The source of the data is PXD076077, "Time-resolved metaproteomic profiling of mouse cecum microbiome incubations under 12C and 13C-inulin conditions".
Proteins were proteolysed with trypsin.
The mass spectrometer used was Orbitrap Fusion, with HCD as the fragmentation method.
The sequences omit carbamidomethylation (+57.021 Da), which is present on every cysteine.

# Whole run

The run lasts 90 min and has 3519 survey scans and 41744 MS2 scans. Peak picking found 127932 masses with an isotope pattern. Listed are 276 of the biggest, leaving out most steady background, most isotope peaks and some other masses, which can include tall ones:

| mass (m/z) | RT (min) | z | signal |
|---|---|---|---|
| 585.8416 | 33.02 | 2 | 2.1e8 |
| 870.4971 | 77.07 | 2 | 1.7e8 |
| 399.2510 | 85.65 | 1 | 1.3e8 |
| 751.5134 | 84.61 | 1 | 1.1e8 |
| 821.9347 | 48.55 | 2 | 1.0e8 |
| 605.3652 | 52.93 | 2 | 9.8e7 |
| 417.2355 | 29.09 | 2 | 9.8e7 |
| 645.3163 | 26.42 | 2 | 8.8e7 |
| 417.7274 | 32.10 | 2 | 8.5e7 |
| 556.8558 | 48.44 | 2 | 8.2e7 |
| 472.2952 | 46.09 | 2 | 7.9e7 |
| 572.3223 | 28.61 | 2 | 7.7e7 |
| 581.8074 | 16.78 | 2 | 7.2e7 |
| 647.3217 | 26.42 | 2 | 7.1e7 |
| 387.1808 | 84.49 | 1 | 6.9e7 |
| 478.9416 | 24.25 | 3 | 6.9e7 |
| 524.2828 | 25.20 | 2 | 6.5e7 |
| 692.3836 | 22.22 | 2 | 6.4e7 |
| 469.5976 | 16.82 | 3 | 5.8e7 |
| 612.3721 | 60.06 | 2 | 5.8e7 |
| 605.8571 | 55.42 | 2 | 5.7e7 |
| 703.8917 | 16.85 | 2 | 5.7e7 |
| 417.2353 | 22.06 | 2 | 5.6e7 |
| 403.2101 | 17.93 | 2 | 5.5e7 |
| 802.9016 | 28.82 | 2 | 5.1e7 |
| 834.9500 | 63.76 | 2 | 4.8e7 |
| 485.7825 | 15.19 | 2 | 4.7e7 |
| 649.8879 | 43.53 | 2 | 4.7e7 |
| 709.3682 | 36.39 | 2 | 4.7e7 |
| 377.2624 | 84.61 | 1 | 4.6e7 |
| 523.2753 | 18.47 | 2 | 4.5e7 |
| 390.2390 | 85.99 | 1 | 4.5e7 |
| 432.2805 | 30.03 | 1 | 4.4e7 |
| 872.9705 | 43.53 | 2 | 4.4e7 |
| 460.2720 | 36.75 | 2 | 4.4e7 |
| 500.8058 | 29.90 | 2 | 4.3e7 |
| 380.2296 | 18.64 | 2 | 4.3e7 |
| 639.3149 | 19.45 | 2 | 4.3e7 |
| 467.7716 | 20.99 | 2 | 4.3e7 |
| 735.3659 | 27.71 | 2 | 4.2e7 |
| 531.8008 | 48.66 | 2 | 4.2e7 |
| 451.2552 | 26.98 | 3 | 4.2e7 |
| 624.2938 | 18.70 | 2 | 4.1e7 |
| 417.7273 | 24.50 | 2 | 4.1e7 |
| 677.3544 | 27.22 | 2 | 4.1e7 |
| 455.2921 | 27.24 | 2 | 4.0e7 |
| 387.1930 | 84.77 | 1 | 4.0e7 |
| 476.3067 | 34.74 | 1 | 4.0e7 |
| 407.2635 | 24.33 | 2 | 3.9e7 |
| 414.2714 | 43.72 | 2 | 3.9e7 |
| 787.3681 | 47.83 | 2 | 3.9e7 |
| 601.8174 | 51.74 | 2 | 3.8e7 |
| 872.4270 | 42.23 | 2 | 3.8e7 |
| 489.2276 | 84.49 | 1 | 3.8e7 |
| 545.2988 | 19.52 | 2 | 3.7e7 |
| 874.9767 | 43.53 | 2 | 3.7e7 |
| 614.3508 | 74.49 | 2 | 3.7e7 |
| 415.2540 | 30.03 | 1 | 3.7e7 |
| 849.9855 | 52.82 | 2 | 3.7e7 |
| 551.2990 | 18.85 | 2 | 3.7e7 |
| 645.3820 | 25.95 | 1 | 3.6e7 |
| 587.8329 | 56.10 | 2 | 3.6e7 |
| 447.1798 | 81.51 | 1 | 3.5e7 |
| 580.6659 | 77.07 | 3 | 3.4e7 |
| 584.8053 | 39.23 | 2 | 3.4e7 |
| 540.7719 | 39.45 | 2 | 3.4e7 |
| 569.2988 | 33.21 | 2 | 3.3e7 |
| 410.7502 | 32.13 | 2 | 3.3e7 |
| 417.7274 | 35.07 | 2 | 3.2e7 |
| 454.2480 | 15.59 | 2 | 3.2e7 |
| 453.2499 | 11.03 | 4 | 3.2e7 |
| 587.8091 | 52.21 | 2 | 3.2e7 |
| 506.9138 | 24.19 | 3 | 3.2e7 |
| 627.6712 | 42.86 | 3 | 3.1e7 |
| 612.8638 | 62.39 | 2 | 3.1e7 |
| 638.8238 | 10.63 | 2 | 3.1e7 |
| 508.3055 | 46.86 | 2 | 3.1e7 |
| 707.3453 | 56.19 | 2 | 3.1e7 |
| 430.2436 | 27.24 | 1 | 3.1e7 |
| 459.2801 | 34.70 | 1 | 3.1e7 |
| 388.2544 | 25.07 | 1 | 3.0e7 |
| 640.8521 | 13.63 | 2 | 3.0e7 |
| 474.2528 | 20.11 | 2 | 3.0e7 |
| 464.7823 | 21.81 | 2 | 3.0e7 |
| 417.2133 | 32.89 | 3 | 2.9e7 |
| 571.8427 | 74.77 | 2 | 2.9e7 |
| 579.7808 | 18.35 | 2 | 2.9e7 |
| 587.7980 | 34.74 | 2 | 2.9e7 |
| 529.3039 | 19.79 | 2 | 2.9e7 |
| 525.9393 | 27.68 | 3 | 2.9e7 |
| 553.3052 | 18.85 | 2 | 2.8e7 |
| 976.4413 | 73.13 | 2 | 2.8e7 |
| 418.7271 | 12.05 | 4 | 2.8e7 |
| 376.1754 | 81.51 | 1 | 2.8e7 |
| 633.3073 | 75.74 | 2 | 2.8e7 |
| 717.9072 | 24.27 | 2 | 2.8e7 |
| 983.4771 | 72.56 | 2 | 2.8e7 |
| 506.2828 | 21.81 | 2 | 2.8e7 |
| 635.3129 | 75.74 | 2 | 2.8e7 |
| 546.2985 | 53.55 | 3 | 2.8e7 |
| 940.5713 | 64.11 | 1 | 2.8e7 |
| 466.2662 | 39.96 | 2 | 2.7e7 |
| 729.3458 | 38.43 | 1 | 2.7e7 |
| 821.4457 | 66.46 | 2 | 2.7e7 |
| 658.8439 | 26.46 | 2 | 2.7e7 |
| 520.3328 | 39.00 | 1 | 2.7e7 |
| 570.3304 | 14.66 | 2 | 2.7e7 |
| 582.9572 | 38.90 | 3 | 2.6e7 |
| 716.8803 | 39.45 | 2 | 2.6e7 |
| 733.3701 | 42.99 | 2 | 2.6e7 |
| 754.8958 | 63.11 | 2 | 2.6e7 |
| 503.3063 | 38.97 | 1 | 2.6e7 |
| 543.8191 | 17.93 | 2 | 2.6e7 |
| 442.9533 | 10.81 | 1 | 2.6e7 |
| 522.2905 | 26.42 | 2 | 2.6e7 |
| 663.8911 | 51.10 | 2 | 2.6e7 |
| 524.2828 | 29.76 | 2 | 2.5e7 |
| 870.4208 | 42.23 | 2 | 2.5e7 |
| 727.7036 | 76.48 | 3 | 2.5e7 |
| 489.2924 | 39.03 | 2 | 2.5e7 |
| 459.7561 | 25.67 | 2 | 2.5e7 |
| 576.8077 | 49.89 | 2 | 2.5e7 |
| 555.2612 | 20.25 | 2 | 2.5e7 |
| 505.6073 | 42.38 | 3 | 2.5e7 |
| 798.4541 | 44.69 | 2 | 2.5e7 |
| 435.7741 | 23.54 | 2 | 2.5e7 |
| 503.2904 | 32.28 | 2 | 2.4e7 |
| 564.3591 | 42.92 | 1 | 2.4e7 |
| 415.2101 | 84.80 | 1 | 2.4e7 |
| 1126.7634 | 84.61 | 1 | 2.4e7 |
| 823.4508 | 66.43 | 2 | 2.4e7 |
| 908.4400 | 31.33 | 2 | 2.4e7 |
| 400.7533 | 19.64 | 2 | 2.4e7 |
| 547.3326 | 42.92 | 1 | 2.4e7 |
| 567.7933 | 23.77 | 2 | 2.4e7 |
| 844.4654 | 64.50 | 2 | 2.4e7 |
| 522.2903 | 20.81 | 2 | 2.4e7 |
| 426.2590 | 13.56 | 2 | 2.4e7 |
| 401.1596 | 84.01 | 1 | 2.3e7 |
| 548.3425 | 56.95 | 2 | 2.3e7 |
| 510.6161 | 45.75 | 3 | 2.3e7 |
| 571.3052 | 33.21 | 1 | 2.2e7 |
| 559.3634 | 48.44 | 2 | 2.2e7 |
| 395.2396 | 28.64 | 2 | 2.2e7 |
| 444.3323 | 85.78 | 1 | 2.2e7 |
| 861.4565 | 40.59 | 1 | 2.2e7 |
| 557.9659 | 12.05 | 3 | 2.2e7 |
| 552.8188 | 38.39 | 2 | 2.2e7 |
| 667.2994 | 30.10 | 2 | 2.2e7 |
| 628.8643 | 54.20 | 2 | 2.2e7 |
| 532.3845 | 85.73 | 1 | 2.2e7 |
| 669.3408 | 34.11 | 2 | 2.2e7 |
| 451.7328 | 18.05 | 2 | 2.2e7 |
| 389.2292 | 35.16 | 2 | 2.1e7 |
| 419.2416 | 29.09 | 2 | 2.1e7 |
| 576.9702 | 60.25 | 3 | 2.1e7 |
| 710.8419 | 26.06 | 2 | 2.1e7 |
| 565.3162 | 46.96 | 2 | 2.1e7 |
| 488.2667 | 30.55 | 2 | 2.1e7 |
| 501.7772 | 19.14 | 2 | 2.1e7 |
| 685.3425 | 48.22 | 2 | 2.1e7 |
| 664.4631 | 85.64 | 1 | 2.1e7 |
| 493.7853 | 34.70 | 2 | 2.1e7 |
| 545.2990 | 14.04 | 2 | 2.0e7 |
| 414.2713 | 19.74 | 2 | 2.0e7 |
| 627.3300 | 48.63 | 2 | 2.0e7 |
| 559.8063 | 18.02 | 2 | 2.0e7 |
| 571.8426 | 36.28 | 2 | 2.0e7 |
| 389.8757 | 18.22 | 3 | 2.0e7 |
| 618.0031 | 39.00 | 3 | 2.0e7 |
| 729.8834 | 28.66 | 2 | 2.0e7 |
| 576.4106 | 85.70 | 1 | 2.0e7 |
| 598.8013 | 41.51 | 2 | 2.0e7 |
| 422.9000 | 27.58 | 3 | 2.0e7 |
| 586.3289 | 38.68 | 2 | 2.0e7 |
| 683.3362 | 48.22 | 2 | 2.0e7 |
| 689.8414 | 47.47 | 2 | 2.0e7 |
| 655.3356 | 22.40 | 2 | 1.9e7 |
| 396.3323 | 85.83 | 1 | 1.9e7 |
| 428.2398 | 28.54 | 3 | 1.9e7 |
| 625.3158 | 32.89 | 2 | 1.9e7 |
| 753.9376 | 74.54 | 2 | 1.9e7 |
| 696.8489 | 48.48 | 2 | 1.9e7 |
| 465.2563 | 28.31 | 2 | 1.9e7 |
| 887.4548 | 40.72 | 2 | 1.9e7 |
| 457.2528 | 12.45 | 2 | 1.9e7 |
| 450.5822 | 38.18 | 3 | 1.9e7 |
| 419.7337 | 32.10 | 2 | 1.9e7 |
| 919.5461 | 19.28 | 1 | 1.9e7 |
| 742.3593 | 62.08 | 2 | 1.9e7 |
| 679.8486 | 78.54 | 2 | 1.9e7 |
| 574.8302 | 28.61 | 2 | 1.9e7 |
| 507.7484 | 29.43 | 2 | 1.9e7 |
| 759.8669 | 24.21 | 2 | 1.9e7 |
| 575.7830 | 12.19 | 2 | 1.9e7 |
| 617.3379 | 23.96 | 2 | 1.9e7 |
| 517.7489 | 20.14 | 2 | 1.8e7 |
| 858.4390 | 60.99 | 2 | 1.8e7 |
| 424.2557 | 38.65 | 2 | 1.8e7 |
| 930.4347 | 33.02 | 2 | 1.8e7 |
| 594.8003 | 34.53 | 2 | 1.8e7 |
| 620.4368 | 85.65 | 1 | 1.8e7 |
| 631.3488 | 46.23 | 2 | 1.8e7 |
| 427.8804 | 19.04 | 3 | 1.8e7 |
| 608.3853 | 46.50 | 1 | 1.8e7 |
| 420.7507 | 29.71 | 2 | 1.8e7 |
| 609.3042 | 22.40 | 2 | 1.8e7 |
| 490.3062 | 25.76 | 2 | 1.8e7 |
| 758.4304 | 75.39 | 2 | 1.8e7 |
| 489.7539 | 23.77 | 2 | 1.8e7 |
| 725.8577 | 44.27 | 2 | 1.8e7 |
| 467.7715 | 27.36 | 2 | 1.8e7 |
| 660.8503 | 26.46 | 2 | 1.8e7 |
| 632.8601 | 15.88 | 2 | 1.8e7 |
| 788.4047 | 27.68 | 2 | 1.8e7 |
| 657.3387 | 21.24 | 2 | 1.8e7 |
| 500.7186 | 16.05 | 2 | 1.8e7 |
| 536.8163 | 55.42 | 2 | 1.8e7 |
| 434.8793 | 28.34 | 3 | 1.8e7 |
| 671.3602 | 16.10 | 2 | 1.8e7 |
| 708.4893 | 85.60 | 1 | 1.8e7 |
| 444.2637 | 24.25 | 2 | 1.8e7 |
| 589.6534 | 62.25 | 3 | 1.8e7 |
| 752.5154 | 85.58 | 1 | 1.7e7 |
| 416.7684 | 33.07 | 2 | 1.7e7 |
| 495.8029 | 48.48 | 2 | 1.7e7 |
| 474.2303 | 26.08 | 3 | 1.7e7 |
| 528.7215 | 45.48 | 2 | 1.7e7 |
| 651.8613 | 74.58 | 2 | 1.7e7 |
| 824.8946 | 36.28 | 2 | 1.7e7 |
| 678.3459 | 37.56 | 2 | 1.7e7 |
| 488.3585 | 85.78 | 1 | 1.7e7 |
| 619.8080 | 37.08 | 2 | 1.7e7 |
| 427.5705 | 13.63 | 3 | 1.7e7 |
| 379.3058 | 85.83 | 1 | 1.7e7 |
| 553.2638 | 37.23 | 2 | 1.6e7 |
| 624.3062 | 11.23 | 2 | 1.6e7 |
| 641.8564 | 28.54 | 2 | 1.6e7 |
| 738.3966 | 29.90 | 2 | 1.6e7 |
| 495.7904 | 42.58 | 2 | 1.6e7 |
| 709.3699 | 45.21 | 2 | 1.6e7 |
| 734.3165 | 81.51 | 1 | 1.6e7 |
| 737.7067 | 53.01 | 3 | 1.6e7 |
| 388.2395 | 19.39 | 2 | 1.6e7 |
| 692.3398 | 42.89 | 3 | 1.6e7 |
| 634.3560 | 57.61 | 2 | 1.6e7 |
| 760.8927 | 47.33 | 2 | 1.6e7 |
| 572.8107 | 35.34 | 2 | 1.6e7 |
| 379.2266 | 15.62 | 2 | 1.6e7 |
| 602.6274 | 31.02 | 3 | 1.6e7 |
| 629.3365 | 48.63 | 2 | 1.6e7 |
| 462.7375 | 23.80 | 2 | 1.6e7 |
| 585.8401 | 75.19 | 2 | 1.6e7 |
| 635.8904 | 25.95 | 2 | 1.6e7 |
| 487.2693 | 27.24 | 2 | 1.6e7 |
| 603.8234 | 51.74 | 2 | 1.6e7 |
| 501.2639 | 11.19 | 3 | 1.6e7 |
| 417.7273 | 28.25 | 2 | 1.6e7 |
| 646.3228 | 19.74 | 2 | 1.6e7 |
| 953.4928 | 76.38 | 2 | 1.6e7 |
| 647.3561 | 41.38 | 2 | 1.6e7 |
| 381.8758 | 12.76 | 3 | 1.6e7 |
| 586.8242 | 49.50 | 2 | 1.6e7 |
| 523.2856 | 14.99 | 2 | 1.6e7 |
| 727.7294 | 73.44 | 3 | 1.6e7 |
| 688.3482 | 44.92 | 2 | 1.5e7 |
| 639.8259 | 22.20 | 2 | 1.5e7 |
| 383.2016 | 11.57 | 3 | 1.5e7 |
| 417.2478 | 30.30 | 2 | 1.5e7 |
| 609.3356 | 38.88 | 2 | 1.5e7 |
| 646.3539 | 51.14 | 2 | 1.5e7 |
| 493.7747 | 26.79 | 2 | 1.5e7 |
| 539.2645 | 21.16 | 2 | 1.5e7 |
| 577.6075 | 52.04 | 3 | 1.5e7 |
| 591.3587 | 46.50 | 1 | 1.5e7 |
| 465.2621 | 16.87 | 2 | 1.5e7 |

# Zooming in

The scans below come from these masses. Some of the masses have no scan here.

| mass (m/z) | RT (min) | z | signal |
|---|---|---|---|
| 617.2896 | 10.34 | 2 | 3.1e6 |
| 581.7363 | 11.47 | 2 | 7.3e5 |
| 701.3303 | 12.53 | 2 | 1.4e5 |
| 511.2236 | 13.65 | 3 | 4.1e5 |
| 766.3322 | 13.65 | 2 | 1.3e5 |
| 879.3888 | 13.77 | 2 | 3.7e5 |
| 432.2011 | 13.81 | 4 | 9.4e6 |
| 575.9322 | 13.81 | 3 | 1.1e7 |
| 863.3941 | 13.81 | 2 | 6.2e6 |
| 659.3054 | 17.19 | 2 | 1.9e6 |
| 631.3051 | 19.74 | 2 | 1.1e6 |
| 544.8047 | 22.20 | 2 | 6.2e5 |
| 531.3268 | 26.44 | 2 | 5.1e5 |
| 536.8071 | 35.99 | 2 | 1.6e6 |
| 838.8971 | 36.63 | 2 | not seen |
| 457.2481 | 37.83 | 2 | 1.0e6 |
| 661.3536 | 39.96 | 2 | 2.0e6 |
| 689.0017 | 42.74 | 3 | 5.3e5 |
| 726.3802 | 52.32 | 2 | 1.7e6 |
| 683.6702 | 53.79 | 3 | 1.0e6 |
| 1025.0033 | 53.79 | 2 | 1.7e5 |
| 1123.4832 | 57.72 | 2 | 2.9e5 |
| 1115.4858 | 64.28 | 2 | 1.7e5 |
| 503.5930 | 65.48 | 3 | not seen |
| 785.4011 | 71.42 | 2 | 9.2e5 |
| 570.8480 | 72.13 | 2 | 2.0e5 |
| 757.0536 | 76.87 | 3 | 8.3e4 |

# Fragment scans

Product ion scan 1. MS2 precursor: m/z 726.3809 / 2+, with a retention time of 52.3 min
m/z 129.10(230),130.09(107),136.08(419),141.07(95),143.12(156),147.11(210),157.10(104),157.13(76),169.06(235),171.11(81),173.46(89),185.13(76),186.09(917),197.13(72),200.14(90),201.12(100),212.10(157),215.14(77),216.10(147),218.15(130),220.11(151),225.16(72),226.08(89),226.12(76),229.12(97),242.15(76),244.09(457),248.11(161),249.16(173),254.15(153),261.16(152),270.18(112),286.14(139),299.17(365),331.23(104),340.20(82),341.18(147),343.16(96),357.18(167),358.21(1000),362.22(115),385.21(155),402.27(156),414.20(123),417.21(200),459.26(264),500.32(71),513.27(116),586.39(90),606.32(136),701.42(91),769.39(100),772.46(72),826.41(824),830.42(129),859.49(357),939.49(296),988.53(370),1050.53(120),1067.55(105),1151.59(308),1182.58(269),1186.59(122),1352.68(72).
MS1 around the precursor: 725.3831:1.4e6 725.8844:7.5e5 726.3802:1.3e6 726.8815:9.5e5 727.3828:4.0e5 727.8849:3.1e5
Peaks accounted for: 147.11 (y1 +K) | 261.16 (y2 +N) | 358.21 (y3 +P) | 459.26 (y4 +T) | 606.32 (y5 +F) | 769.39 (y6 +Y) | 826.41 (y7 +G) | 939.49 (y8 +I) | 1067.55 (y9 +Q) | 1182.58 (y10 +D) | 1352.68 (y12 +GI) | 157.10 (b2 +VG) | 270.18 (b3 +I) | 385.21 (b4 +D) | 513.27 (b5 +Q) | 130.09 (y1-NH3) | 340.20 (y3-H2O) | 341.18 (y3-NH3) | 1050.53 (y9-NH3) | 129.10 (a2) | 143.12 (internal GI-CO) | 171.11 (internal GI) | 201.12 (internal ID-CO) | 212.10 (internal PN) | 216.10 (internal DQ-CO) | 229.12 (internal ID) | 242.15 (internal QI) | 244.09 (internal DQ) | 286.14 (internal GID) | 299.17 (internal QIG) | 357.18 (internal IDQ) | 414.20 (internal GIDQ) | 136.08 (imm Y)
Putative IDs: {"VGIDQIGYFTPNK": "99%"}

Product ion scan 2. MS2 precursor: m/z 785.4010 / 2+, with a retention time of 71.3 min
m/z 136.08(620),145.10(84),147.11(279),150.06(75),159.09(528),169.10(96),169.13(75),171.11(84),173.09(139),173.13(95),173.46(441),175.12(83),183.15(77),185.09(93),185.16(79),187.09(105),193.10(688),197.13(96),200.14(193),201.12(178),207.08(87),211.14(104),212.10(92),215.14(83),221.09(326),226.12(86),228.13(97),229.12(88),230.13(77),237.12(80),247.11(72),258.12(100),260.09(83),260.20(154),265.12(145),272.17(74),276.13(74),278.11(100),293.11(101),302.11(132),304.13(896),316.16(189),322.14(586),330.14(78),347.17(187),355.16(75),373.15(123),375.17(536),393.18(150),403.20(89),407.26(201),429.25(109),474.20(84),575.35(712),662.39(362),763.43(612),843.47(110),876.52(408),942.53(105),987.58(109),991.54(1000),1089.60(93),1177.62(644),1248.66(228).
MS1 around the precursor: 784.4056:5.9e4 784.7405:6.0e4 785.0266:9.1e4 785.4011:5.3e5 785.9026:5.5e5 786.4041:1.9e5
Peaks accounted for: 147.11 (y1 +K) | 260.20 (y2 +L) | 407.26 (y3 +F) | 575.35 (y5 +PA) | 662.39 (y6 +S) | 763.43 (y7 +T) | 876.52 (y8 +I) | 991.54 (y9 +D) | 1177.62 (y10 +W) | 1248.66 (y11 +A) | 221.09 (b2 +GY) | 322.14 (b3 +T) | 393.18 (b4 +A) | 304.13 (b3-H2O) | 375.17 (b4-H2O) | 193.10 (a2) | 145.10 (internal TA-CO) | 169.10 (internal PA) | 173.09 (internal TA) | 185.09 (internal SP) | 197.13 (internal IT-H2O) | 201.12 (internal DI-CO) | 215.14 (internal IT) | 229.12 (internal DI) | 230.13 (internal AW-CO) | 237.12 (internal YT-CO) | 247.11 (internal YT-H2O) | 258.12 (internal AW) | 265.12 (internal YT) | 302.11 (internal WD) | 316.16 (internal PAF) | 373.15 (internal AWD) | 403.20 (internal SPAF) | 429.25 (internal PAFL) | 474.20 (internal TAWD) | 136.08 (imm Y) | 159.09 (imm W)
Putative IDs: {"GYTAWDITSPAFLK": "99%"}

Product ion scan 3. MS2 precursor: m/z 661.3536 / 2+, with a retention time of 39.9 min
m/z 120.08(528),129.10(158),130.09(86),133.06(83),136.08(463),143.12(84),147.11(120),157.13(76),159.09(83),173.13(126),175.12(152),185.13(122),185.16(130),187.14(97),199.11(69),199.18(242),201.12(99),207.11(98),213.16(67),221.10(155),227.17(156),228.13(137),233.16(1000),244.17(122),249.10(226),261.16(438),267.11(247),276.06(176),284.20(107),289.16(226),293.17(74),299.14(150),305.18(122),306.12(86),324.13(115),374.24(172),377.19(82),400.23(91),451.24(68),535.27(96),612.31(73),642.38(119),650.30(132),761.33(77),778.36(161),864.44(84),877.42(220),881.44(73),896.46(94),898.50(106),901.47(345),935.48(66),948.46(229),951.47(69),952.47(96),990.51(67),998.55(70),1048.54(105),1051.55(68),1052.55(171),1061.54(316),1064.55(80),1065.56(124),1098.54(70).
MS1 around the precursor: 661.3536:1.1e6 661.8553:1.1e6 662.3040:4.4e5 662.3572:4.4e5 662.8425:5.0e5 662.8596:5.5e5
Peaks accounted for: 147.11 (y1 +K) | 305.18 (y3 +TG) | 535.27 (y5 +TE) | 650.30 (y6 +D) | 778.36 (y7 +Q) | 877.42 (y8 +V) | 948.46 (y9 +A) | 1061.54 (y10 +L) | 261.16 (b2 +FI) | 374.24 (b3 +L) | 129.10 (y1-H2O) | 130.09 (y1-NH3) | 761.33 (y7-NH3) | 233.16 (a2) | 284.20 (internal LAV) | 120.08 (imm F)
Putative IDs: {"FILAVQDTETGK": "99%"}

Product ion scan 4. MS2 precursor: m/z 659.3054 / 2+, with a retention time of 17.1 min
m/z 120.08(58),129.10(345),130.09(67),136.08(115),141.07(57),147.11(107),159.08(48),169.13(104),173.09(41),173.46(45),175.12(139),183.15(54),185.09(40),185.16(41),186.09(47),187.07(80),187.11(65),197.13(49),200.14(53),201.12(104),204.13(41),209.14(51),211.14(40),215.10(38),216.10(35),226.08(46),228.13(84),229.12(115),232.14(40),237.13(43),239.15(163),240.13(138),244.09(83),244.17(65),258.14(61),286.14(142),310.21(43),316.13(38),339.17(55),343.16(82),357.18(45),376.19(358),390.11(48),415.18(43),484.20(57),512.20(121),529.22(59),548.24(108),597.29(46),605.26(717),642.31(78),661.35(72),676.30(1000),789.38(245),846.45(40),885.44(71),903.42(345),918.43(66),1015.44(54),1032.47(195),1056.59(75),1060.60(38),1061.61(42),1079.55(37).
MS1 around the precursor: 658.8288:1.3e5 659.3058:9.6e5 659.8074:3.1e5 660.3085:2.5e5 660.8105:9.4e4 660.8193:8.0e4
Peaks accounted for: no assignments
Putative IDs: unidentified

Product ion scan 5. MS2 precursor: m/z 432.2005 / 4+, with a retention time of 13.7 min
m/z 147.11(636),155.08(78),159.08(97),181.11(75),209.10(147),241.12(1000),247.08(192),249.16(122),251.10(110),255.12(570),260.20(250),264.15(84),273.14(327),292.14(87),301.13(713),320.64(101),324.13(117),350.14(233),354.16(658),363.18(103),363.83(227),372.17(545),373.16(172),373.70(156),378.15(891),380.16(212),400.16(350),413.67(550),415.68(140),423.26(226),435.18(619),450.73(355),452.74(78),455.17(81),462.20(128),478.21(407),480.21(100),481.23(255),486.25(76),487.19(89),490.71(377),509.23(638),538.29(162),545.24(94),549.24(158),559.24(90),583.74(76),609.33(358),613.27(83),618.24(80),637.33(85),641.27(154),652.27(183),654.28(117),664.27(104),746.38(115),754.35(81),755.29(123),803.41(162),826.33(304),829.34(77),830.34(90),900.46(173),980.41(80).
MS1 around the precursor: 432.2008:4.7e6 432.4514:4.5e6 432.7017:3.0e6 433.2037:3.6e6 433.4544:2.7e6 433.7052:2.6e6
Peaks accounted for: 147.11 (y1 +K) | 260.20 (y2 +I) | 423.26 (y3 +Y) | 538.29 (y4 +D) | 609.33 (y5 +A) | 746.38 (y6 +H) | 373.70 (y6++) | 803.41 (y7 +G) | 900.46 (y8 +P) | 450.73 (y8++) | 486.25 (y9++ +A) | 301.13 (b2 +HY) | 372.17 (b3 +A) | 509.23 (b4 +H) | 255.12 (b4++) | 320.64 (b5++ +M) | 755.29 (b6 +D) | 378.15 (b6++) | 826.33 (b7 +A) | 413.67 (b7++) | 462.20 (b8++ +P) | 980.41 (b9 +G) | 490.71 (b9++) | 559.24 (b10++ +H) | 373.16 (b10+++) | 652.27 (b12++ +AD) | 435.18 (b12+++) | 354.16 (b3-H2O) | 273.14 (a2) | 481.23 (a4) | 155.08 (internal PG) | 181.11 (internal AH-CO) | 209.10 (internal AH) | 247.08 (internal MD) | 292.14 (internal PGH) | 324.13 (internal HAD) | 350.14 (internal ADY) | 363.18 (internal APGH) | 455.17 (internal AHMD) | 478.21 (internal PGHAD) | 487.19 (internal HADY) | 641.27 (internal PGHADY)
Putative IDs: {"HYAHMDAPGHADYIK": "99%"}

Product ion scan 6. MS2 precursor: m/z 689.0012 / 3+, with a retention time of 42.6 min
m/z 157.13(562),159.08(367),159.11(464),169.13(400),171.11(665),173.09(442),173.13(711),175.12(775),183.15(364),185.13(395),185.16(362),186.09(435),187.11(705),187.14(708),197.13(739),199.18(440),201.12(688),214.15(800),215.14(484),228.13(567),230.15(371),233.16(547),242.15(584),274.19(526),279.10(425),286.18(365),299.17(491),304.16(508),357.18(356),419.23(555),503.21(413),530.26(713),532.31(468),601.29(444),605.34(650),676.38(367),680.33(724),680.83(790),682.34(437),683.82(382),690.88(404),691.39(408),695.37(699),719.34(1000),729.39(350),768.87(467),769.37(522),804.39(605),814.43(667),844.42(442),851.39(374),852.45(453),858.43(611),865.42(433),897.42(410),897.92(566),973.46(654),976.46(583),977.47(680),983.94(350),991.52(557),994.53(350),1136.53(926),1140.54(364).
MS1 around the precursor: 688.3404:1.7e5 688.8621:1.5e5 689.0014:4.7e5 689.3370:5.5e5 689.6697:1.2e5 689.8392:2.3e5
Peaks accounted for: 175.12 (y1 +R) | 304.16 (y2 +E) | 530.26 (y4 +PE) | 601.29 (y5 +A) | 729.39 (y6 +K) | 844.42 (y7 +D) | 683.82 (y11++) | 719.34 (y12++ +A) | 768.87 (y13++ +V) | 804.39 (y14++ +A) | 897.42 (y16++ +GE) | 976.46 (y18++ +GT) | 171.11 (b2 +LG) | 865.42 (y16-CH4SO++) | 242.15 (internal AVA) | 357.18 (internal GEAV) | 769.37 (y13++ isotope) | 897.92 (y16++ isotope)
Putative IDs: {"LGTGEAVAFDM(ox)IDKAPEER": "99%"}

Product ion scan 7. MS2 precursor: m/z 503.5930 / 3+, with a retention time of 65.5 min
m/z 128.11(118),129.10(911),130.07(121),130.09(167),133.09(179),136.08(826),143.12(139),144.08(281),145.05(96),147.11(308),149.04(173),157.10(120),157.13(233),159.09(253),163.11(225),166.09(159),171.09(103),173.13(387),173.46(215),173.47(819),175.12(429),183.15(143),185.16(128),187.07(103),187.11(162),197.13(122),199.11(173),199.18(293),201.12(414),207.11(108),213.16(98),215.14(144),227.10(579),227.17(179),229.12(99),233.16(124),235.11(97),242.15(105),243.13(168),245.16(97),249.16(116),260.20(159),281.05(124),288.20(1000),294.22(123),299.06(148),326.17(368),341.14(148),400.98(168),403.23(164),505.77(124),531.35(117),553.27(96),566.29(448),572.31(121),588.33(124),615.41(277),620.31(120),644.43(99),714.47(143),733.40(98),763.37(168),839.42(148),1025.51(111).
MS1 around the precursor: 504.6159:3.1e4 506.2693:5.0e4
Peaks accounted for: 175.12 (y1 +R) | 288.20 (y2 +I) | 403.23 (y3 +D) | 566.29 (y4 +Y) | 839.42 (y7 +SSV) | 1025.51 (y8 +W) | 157.10 (b2 +GV) | 129.10 (a2) | 326.17 (internal VPE) | 136.08 (imm Y) | 159.09 (imm W)
Putative IDs: {"GVPEVWSSVYDIR as its M+2 isotope": "99%"}

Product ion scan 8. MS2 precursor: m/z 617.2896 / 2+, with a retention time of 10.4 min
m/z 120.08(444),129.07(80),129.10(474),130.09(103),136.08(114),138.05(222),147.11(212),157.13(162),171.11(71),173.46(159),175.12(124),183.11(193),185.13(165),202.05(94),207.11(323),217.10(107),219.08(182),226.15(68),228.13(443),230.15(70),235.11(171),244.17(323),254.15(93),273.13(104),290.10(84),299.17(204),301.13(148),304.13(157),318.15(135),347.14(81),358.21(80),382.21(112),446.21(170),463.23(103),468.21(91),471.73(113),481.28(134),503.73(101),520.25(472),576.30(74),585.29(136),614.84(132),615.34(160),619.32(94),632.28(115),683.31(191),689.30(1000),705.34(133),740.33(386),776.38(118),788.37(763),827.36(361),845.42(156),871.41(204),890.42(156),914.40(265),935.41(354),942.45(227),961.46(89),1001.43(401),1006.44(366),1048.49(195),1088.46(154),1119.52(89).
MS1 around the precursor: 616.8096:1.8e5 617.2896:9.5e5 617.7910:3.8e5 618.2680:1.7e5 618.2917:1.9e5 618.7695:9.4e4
Peaks accounted for: 147.11 (y1 +K) | 244.17 (y2 +P) | 358.21 (y3 +N) | 632.28 (y5 +CN) | 689.30 (y6 +G) | 788.37 (y7 +V) | 935.41 (y8 +M(ox)) | 468.21 (y8++) | 1006.44 (y9 +A) | 503.73 (y9++) | 129.07 (b2 +GA) | 228.13 (b3 +V) | 299.17 (b4 +A) | 446.21 (b5 +M(ox)) | 129.10 (y1-H2O) | 130.09 (y1-NH3) | 226.15 (y2-H2O) | 871.41 (y8-CH4SO) | 942.45 (y9-CH4SO) | 471.73 (y9-CH4SO++) | 382.21 (b5-CH4SO) | 481.28 (b6-CH4SO) | 585.29 (p-CH4SO++) | 318.15 (internal VAM(ox))
Putative IDs: {"GAVAM(ox)VGCNNPK": "99%"}
Probable co-eluting peptide: FSSSSGYGGGSSR (2+), giving 175.12 (y1) | 235.11 (b2) | 463.23 (y5) | 520.25 (y6) | 683.31 (y7) | 740.33 (y8) | 827.36 (y9) | 914.40 (y10) | 1001.43 (y11) | 1088.46 (y12)

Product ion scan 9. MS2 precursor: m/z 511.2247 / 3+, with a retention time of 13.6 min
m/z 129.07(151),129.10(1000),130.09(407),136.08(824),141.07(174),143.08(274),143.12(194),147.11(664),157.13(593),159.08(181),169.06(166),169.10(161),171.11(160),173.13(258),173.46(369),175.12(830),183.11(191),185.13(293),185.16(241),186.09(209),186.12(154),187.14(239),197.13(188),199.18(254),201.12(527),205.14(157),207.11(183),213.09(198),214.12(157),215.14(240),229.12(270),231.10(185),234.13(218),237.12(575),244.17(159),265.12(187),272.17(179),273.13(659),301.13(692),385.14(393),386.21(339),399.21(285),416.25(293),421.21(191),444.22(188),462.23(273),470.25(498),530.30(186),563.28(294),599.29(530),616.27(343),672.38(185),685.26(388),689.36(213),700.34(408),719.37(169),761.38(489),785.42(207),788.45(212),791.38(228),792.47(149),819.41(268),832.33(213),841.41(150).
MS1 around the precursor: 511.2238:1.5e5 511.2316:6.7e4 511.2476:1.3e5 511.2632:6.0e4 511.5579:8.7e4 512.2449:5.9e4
Peaks accounted for: 175.12 (y1 +R) | 399.21 (y3 +SH) | 470.25 (y4 +A) | 599.29 (y5 +E) | 700.34 (y6 +T) | 616.27 (y11++) | 301.13 (b2 +HY) | 685.26 (b6) | 832.33 (b7 +F) | 273.13 (a2) | 385.14 (internal PN(deam)GD) | 136.08 (imm Y)
Putative IDs: {"HYPN(deam)GDFTEASHR": "90%"}

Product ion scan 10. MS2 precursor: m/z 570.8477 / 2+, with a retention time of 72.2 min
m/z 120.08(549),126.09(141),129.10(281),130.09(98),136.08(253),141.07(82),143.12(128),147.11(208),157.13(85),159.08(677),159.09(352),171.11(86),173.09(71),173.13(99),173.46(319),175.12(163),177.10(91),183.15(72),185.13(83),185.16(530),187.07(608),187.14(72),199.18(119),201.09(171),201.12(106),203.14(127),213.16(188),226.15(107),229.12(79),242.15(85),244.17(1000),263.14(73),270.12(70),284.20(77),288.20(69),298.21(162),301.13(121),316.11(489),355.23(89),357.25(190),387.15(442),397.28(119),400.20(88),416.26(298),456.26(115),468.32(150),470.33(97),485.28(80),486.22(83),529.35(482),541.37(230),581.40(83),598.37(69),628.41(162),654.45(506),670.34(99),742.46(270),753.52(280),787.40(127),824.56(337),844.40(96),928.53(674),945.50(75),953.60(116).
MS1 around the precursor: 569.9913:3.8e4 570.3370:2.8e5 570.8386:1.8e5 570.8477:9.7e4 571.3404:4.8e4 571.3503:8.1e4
Peaks accounted for: 175.12 (y1 +R) | 288.20 (y2 +L) | 416.26 (y4 +GA) | 529.35 (y5 +L) | 628.41 (y6 +V) | 742.46 (y7 +N) | 928.53 (y8 +W) | 213.16 (b2 +IV) | 456.26 (y8-NH3++) | 185.16 (a2) | 242.15 (internal LGA) | 355.23 (internal LGAL) | 400.20 (internal VWN) | 159.09 (imm W)
Putative IDs: {"IVWNVLGALR": "99%"}

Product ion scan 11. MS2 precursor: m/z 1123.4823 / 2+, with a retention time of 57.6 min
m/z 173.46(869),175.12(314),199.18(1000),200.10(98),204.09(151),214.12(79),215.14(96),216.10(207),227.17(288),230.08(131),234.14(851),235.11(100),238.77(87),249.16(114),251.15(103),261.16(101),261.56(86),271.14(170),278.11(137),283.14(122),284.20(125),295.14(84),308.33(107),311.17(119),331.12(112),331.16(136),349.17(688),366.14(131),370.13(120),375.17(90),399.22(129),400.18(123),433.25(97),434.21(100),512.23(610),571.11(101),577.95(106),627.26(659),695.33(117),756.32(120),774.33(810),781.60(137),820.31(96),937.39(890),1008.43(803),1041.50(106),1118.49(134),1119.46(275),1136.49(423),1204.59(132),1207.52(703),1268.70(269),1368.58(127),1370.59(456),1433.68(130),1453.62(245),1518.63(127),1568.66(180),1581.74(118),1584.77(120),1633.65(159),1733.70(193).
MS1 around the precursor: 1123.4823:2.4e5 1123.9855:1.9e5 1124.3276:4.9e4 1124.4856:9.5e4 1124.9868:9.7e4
Peaks accounted for: 234.14 (y2 +SK) | 349.17 (y3 +D) | 512.23 (y4 +Y) | 627.26 (y5 +D) | 774.33 (y6 +F) | 937.39 (y7 +Y) | 1008.43 (y8 +A) | 1136.49 (y9 +Q) | 1207.52 (y10 +A) | 1370.59 (y11 +Y) | 1733.70 (y14 +TDM(ox)) | 227.17 (b2 +II) | 284.20 (b3 +G) | 399.22 (b4 +D) | 331.16 (y3-H2O) | 756.32 (y6-H2O) | 1118.49 (y9-H2O) | 1119.46 (y9-NH3) | 1453.62 (y12-CH4SO) | 1568.66 (y13-CH4SO) | 199.18 (a2) | 200.10 (internal AQ) | 216.10 (internal NT) | 230.08 (internal DN) | 235.11 (internal YA) | 271.14 (internal AQA) | 331.12 (internal DNT) | 400.18 (internal IGDN)
Putative IDs: {"IIGDNTDM(ox)YAQAYFDYDSK": "99%"}

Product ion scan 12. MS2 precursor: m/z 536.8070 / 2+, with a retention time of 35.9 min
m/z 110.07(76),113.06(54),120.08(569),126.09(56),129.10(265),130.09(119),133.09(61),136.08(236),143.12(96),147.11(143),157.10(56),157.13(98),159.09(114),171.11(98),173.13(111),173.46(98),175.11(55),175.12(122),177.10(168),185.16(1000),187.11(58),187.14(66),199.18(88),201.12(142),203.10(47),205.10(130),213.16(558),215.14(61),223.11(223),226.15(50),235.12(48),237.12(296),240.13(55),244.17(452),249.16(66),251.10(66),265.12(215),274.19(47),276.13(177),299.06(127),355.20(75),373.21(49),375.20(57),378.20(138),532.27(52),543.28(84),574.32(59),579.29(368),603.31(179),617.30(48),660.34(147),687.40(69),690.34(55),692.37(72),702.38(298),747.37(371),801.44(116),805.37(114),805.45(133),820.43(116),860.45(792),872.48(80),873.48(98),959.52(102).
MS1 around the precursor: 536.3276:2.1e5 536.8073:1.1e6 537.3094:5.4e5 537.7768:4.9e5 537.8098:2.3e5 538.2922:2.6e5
Peaks accounted for: 147.11 (y1 +K) | 244.17 (y2 +P) | 373.21 (y3 +E) | 660.34 (y6 +GMV) | 747.37 (y7 +S) | 860.45 (y8 +L) | 959.52 (y9 +V) | 213.16 (b2 +IV) | 129.10 (y1-H2O) | 130.09 (y1-NH3) | 226.15 (y2-H2O) | 355.20 (y3-H2O) | 185.16 (a2)
Putative IDs: {"IVLSGMVEPK": "99%"}

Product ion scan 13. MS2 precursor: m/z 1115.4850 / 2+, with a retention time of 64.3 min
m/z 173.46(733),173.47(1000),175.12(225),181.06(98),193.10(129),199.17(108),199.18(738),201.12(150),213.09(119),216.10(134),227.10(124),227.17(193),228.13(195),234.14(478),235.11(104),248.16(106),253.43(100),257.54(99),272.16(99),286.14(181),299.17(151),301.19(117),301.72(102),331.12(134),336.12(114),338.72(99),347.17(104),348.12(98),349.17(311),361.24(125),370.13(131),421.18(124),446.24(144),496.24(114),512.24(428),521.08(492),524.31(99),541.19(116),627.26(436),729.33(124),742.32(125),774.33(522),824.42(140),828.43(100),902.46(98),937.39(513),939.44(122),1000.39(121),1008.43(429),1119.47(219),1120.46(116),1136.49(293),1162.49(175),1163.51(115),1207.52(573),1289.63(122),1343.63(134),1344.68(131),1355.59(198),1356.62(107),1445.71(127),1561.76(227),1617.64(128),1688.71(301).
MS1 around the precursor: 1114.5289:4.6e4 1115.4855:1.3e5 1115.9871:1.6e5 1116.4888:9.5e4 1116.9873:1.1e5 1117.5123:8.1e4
Relative to scan 11, the neutral mass is about 15.99 Da lighter. Shared peaks include scan 11's y3, y4, y5, y6, y7, y8, y9 and y10.
Peaks accounted for: 234.14 (y2 +SK) | 349.17 (y3 +D) | 512.24 (y4 +Y) | 627.26 (y5 +D) | 774.33 (y6 +F) | 937.39 (y7 +Y) | 1008.43 (y8 +A) | 1136.49 (y9 +Q) | 1207.52 (y10 +A) | 227.17 (b2 +II) | 729.33 (b7) | 496.24 (b5-NH3) | 199.18 (a2) | 286.14 (internal IGD) | 331.12 (internal DNT)
Putative IDs: {"IIGDNTDMYAQAYFDYDSK": "99%"}

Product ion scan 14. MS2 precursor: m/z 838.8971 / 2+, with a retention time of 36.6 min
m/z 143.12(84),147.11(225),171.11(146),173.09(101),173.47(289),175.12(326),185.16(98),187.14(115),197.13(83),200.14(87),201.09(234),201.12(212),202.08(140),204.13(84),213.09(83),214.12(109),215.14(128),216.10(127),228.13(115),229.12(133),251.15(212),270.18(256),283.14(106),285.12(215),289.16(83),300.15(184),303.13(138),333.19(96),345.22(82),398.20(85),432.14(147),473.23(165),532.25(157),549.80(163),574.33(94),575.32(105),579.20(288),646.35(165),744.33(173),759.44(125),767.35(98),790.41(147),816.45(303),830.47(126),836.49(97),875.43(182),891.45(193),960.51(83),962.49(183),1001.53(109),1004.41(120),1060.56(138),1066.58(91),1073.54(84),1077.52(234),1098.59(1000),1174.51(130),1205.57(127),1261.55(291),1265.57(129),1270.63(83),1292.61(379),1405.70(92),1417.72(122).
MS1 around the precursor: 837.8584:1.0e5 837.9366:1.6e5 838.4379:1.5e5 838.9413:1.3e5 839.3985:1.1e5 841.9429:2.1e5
Peaks accounted for: no assignments
Putative IDs: no peptide assigned
A peptide near this m/z would explain some peaks: SNTISGIEMPDGENGR (2+), giving 175.12 (y1) | 202.08 (b2) | 303.13 (b3) | 532.25 (y5) | 744.33 (y7) | 1004.41 (y9) | 1174.51 (y11) | 1261.55 (y12)

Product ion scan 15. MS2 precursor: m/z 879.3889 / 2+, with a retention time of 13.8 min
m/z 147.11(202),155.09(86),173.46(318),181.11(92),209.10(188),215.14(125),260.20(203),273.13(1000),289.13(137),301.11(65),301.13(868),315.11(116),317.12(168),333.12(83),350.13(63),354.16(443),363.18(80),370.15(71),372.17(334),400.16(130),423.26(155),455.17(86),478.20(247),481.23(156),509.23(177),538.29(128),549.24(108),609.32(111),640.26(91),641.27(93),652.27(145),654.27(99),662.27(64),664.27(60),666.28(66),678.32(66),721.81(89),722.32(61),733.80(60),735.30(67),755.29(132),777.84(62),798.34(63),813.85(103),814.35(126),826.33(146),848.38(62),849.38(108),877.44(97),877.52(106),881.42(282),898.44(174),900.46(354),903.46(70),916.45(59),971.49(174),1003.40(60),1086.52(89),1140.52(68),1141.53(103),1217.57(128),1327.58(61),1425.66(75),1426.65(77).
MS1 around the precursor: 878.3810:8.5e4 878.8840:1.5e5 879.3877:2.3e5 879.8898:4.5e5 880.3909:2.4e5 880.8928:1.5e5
Peaks accounted for: 147.11 (y1 +K) | 260.20 (y2 +I) | 423.26 (y3 +Y) | 538.29 (y4 +D) | 609.32 (y5 +A) | 900.46 (y8 +PGH) | 971.49 (y9 +A) | 1086.52 (y10 +D) | 301.13 (b2 +HY) | 372.17 (b3 +A) | 354.16 (b3-H2O) | 273.13 (a2) | 181.11 (internal HA-CO) | 209.10 (internal HA) | 350.13 (internal ADY) | 363.18 (internal APGH) | 478.20 (internal PGHAD) | 641.27 (internal PGHADY)
Putative IDs: {"HYAH(ox)M(ox)DAPGHADYIK": "35%", "HYAHMDAP(ox)GH(ox)ADYIK": "30%"}
Same sequence; the site is what is uncertain.

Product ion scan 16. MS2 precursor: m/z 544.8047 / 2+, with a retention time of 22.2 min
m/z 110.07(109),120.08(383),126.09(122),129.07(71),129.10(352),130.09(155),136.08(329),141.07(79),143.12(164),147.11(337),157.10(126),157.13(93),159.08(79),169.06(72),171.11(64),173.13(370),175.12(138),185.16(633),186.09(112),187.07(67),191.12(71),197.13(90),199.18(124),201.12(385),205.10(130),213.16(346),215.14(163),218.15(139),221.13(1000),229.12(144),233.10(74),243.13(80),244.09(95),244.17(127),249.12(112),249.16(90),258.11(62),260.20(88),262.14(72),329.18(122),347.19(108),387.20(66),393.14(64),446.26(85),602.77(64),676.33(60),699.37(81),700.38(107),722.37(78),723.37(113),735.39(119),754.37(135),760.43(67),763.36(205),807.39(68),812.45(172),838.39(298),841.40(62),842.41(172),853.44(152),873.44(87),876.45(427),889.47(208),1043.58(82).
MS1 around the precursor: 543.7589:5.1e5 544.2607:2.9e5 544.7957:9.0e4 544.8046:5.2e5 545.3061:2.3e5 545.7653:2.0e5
Relative to scan 12, the neutral mass is about 16.00 Da heavier. Shared peaks include scan 12's b2, y1 and y2. Shifted by that mass: that scan's y6 to 676.33, y7 to 763.36, y8 to 876.45.
Peaks accounted for: 147.11 (y1 +K) | 244.17 (y2 +P) | 676.33 (y6) | 763.36 (y7 +S) | 876.45 (y8 +L) | 213.16 (b2 +IV) | 129.10 (y1-H2O) | 130.09 (y1-NH3) | 699.37 (y7-CH4SO) | 812.45 (y8-CH4SO) | 185.16 (a2)
Putative IDs: {"IVLSGM(ox)VEPK": "99%"}

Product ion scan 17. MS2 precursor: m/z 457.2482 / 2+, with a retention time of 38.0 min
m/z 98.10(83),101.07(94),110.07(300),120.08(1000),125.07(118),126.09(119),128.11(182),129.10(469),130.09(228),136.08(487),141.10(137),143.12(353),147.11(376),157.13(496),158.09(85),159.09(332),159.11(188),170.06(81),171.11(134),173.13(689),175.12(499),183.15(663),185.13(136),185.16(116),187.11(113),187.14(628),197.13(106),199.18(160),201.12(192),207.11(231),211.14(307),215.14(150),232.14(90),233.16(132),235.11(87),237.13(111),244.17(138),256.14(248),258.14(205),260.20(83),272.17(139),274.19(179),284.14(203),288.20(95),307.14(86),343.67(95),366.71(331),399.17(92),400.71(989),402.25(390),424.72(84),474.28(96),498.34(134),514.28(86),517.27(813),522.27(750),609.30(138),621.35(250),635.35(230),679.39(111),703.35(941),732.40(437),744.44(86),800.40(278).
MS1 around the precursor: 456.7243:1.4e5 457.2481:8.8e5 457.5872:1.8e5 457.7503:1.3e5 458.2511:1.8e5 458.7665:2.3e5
Peaks accounted for: 175.12 (y1 +R) | 232.14 (y2 +G) | 402.25 (y4 +AV) | 517.27 (y5 +D) | 703.35 (y6 +W) | 800.40 (y7 +P) | 400.71 (y7++) | 211.14 (b2 +LP) | 158.09 (y1-NH3) | 343.67 (y6-NH3++) | 183.15 (a2) | 399.17 (internal PWD) | 159.09 (imm W)
Putative IDs: {"LPWDAVGR": "99%"}

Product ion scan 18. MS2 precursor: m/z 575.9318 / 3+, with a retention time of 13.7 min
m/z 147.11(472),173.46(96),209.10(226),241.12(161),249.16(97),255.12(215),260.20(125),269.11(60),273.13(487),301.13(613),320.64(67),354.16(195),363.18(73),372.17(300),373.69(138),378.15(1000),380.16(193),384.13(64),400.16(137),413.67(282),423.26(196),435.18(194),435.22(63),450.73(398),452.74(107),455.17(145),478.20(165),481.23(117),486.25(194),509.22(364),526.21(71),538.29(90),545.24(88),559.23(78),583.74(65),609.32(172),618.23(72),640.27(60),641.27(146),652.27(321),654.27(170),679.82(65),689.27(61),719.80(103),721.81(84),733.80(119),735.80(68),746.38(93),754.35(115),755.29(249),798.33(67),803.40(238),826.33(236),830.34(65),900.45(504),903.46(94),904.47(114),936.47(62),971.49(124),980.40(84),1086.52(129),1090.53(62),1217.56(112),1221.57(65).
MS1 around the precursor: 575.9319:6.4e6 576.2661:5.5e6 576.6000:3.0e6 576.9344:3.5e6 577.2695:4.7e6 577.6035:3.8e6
Same neutral mass as scan 5, at another charge and at about the same time. Shared peaks include that scan's y4, y5, y6, y6++, y7, y8, y8++ and y9++.
Peaks accounted for: 147.11 (y1 +K) | 260.20 (y2 +I) | 423.26 (y3 +Y) | 538.29 (y4 +D) | 609.32 (y5 +A) | 746.38 (y6 +H) | 373.69 (y6++) | 803.40 (y7 +G) | 900.45 (y8 +P) | 450.73 (y8++) | 971.49 (y9 +A) | 486.25 (y9++) | 1086.52 (y10 +D) | 1217.56 (y11 +M) | 301.13 (b2 +HY) | 372.17 (b3 +A) | 509.22 (b4 +H) | 255.12 (b4++) | 640.27 (b5 +M) | 320.64 (b5++) | 755.29 (b6 +D) | 378.15 (b6++) | 826.33 (b7 +A) | 413.67 (b7++) | 980.40 (b9 +PG) | 559.23 (b10++ +H) | 652.27 (b12++ +AD) | 733.80 (b13++ +Y) | 354.16 (b3-H2O) | 273.13 (a2) | 481.23 (a4) | 798.33 (a7) | 209.10 (internal AH) | 269.11 (internal HM) | 363.18 (internal APGH) | 384.13 (internal HMD) | 455.17 (internal AHMD) | 478.20 (internal PGHAD) | 641.27 (internal PGHADY)
Putative IDs: {"HYAHMDAPGHADYIK": "99%"}

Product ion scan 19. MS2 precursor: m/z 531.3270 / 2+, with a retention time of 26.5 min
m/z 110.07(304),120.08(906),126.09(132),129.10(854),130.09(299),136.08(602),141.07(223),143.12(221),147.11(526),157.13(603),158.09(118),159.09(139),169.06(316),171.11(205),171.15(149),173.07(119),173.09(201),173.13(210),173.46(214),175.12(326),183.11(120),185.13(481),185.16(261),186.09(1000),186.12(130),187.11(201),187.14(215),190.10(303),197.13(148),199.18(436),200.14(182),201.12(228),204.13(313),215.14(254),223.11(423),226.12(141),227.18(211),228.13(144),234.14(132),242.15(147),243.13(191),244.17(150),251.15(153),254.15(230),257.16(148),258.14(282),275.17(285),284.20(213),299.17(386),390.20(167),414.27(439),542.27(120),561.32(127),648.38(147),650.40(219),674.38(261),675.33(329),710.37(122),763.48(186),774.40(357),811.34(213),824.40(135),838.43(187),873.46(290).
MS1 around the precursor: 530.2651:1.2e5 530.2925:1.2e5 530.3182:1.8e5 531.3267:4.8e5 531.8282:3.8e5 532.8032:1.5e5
Peaks accounted for: 147.11 (y1 +K) | 204.13 (y2 +G) | 414.27 (y4 +PI) | 650.40 (y6 +HV) | 763.48 (y7 +I) | 186.09 (b2 +AN) | 299.17 (b3 +I) | 648.38 (b6 +IHV) | 129.10 (y1-H2O) | 130.09 (y1-NH3) | 186.12 (y2-H2O) | 187.11 (y2-NH3) | 169.06 (b2-NH3) | 158.09 (a2) | 110.07 (imm H)
Putative IDs: {"ANIIHVPIGK": "90%"}

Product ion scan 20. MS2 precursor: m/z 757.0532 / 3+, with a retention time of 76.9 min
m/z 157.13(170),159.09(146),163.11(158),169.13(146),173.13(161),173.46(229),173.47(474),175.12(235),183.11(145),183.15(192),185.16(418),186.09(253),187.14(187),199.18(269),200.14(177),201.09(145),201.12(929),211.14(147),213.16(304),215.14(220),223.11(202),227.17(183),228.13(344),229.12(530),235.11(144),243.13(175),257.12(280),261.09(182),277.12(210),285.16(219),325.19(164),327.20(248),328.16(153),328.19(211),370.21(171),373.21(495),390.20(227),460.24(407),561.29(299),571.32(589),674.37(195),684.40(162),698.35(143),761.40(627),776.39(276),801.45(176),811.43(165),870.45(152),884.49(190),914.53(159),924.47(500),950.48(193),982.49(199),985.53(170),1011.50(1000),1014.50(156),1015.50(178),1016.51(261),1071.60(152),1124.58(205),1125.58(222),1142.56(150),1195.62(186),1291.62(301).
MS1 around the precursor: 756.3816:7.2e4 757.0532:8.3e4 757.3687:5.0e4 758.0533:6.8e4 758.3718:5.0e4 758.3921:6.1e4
Peaks accounted for: 373.21 (y3 +PEK) | 460.24 (y4 +S) | 561.29 (y5 +T) | 674.37 (y6 +L) | 761.40 (y7 +S) | 924.47 (y8 +Y) | 1011.50 (y9 +S) | 1124.58 (y10 +I) | 1195.62 (y11 +A) | 229.12 (b2 +DI) | 328.19 (b3 +V) | 698.35 (b7) | 811.43 (b8 +L) | 1142.56 (b11 +MEA) | 201.12 (a2) | 285.16 (internal VQG) | 1125.58 (y10 isotope)
Putative IDs: {"DIVQGQGLMEAISYSLTSPEK as its M+3 isotope": "99%"}

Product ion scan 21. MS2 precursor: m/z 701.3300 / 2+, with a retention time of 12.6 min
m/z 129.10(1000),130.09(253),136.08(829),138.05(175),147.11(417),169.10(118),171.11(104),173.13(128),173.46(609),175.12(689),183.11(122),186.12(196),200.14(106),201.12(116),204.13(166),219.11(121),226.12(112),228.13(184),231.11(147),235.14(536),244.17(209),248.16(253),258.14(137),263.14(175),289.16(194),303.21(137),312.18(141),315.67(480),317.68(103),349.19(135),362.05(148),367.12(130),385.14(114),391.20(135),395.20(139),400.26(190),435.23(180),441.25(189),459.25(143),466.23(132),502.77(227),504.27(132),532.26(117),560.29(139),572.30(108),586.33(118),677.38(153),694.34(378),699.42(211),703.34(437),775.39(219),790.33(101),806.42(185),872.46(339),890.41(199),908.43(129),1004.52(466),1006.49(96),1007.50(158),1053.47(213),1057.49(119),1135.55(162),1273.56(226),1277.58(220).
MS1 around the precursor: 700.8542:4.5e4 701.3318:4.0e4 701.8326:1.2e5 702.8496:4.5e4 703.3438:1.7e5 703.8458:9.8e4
Peaks accounted for: 175.12 (y1 +R) | 312.18 (y2 +H) | 459.25 (y3 +F) | 560.29 (y4 +T) | 775.39 (y6 +NT) | 890.41 (y7 +D) | 1053.47 (y8 +Y) | 1273.56 (y10 +GY) | 186.12 (b2 +KG) | 349.19 (b3 +Y) | 169.10 (b2-NH3) | 136.08 (imm Y)
Putative IDs: {"KGYYDNTTFHR": "99%"}

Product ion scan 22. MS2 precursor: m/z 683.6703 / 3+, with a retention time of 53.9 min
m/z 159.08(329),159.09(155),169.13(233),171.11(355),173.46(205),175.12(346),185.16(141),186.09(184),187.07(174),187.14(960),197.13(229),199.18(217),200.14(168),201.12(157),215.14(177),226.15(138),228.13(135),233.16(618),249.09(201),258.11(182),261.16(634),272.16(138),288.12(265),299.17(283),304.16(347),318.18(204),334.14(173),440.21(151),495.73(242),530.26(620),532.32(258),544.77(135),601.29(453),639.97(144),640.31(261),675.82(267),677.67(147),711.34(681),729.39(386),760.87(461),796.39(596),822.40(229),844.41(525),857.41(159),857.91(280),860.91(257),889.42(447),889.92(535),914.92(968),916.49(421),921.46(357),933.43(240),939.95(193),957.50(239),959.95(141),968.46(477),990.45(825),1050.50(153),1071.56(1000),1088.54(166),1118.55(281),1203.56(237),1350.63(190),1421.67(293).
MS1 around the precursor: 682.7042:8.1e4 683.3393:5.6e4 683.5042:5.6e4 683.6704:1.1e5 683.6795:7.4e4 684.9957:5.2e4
Relative to scan 6, the neutral mass is about 15.99 Da lighter. The peaks in common include that scan's b2, y1, y2, y4, y5, y6 and y7. Moved by the same mass, divided by the ion's charge: scan 6's y11++ to 675.82, y12++ to 711.34, y13++ to 760.87, y14++ to 796.39, y16++ to 889.42.
Peaks accounted for: 175.12 (y1 +R) | 304.16 (y2 +E) | 530.26 (y4 +PE) | 601.29 (y5 +A) | 729.39 (y6 +K) | 844.41 (y7 +D) | 957.50 (y8 +I) | 1088.54 (y9 +M) | 544.77 (y9++) | 1203.56 (y10 +D) | 1350.63 (y11 +F) | 675.82 (y11++) | 1421.67 (y12 +A) | 711.34 (y12++) | 760.87 (y13++ +V) | 796.39 (y14++ +A) | 860.91 (y15++ +E) | 889.42 (y16++ +G) | 939.95 (y17++ +T) | 968.46 (y18++ +G) | 171.11 (b2 +LG) | 272.16 (b3 +T) | 959.95 (y18-NH3++) | 440.21 (b5-H2O) | 677.67 (p-H2O+++) | 258.11 (internal GEA) | 288.12 (internal TGE) | 318.18 (internal VAF) | 334.14 (internal AFD) | 889.92 (y16++ isotope)
Putative IDs: {"LGTGEAVAFDMIDKAPEER": "99%"}

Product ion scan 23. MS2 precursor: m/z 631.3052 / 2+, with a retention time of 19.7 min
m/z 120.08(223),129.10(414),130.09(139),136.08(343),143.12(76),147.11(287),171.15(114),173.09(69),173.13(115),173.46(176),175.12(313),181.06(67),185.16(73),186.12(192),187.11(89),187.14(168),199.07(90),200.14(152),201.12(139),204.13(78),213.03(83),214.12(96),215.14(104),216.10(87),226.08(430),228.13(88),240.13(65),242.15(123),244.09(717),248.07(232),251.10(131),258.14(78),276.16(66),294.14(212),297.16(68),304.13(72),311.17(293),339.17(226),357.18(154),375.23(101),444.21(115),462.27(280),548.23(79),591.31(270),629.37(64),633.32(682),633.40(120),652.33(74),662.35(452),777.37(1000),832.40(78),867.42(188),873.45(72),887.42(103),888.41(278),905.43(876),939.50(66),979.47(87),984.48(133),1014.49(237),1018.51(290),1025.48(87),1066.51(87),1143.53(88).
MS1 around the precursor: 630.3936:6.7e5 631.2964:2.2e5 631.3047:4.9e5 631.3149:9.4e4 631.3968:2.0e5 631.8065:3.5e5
Peaks accounted for: 175.12 (y1 +R) | 375.23 (y3 +TV) | 462.27 (y4 +S) | 591.31 (y5 +E) | 662.35 (y6 +A) | 777.37 (y7 +D) | 905.43 (y8 +Q) | 1018.51 (y9 +I) | 244.09 (b2 +EN) | 357.18 (b3 +I) | 887.42 (y8-H2O) | 888.41 (y8-NH3) | 444.21 (y8-H2O++) | 226.08 (b2-H2O) | 339.17 (b3-H2O) | 216.10 (a2) | 173.13 (internal TV-CO) | 200.14 (internal NI-CO) | 201.12 (internal TV) | 228.13 (internal NI) | 242.15 (internal IQ)
Putative IDs: {"ENIQDAESTVR": "99%"}

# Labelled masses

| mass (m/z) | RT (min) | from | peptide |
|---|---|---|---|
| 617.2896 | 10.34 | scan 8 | GAVAM(ox)VGCNNPK |
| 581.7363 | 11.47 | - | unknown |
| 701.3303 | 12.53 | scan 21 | KGYYDNTTFHR |
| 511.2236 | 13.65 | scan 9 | HYPN(deam)GDFTEASHR |
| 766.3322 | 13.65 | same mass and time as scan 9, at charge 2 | HYPN(deam)GDFTEASHR |
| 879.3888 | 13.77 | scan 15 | HYAH(ox)M(ox)DAPGHADYIK (only a guess) |
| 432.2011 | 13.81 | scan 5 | HYAHMDAPGHADYIK |
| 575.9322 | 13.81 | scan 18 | HYAHMDAPGHADYIK |
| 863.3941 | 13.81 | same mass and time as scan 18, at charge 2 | HYAHMDAPGHADYIK |
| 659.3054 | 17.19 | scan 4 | unknown |
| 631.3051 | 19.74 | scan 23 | ENIQDAESTVR |
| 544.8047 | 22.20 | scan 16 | IVLSGM(ox)VEPK |
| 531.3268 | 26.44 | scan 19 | ANIIHVPIGK |
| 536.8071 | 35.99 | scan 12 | IVLSGMVEPK |
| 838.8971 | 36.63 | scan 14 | unknown |
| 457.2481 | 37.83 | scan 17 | LPWDAVGR |
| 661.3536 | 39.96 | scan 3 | FILAVQDTETGK |
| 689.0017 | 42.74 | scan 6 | LGTGEAVAFDM(ox)IDKAPEER |
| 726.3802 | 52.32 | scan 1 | VGIDQIGYFTPNK |
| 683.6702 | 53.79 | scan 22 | LGTGEAVAFDMIDKAPEER |
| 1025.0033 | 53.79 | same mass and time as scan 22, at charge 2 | LGTGEAVAFDMIDKAPEER |
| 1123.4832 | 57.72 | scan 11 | IIGDNTDM(ox)YAQAYFDYDSK |
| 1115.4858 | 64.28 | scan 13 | IIGDNTDMYAQAYFDYDSK |
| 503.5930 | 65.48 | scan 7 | GVPEVWSSVYDIR as its M+2 isotope |
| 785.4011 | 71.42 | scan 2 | GYTAWDITSPAFLK |
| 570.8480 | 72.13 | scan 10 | IVWNVLGALR |
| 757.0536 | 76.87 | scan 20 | DIVQGQGLMEAISYSLTSPEK as its M+3 isotope |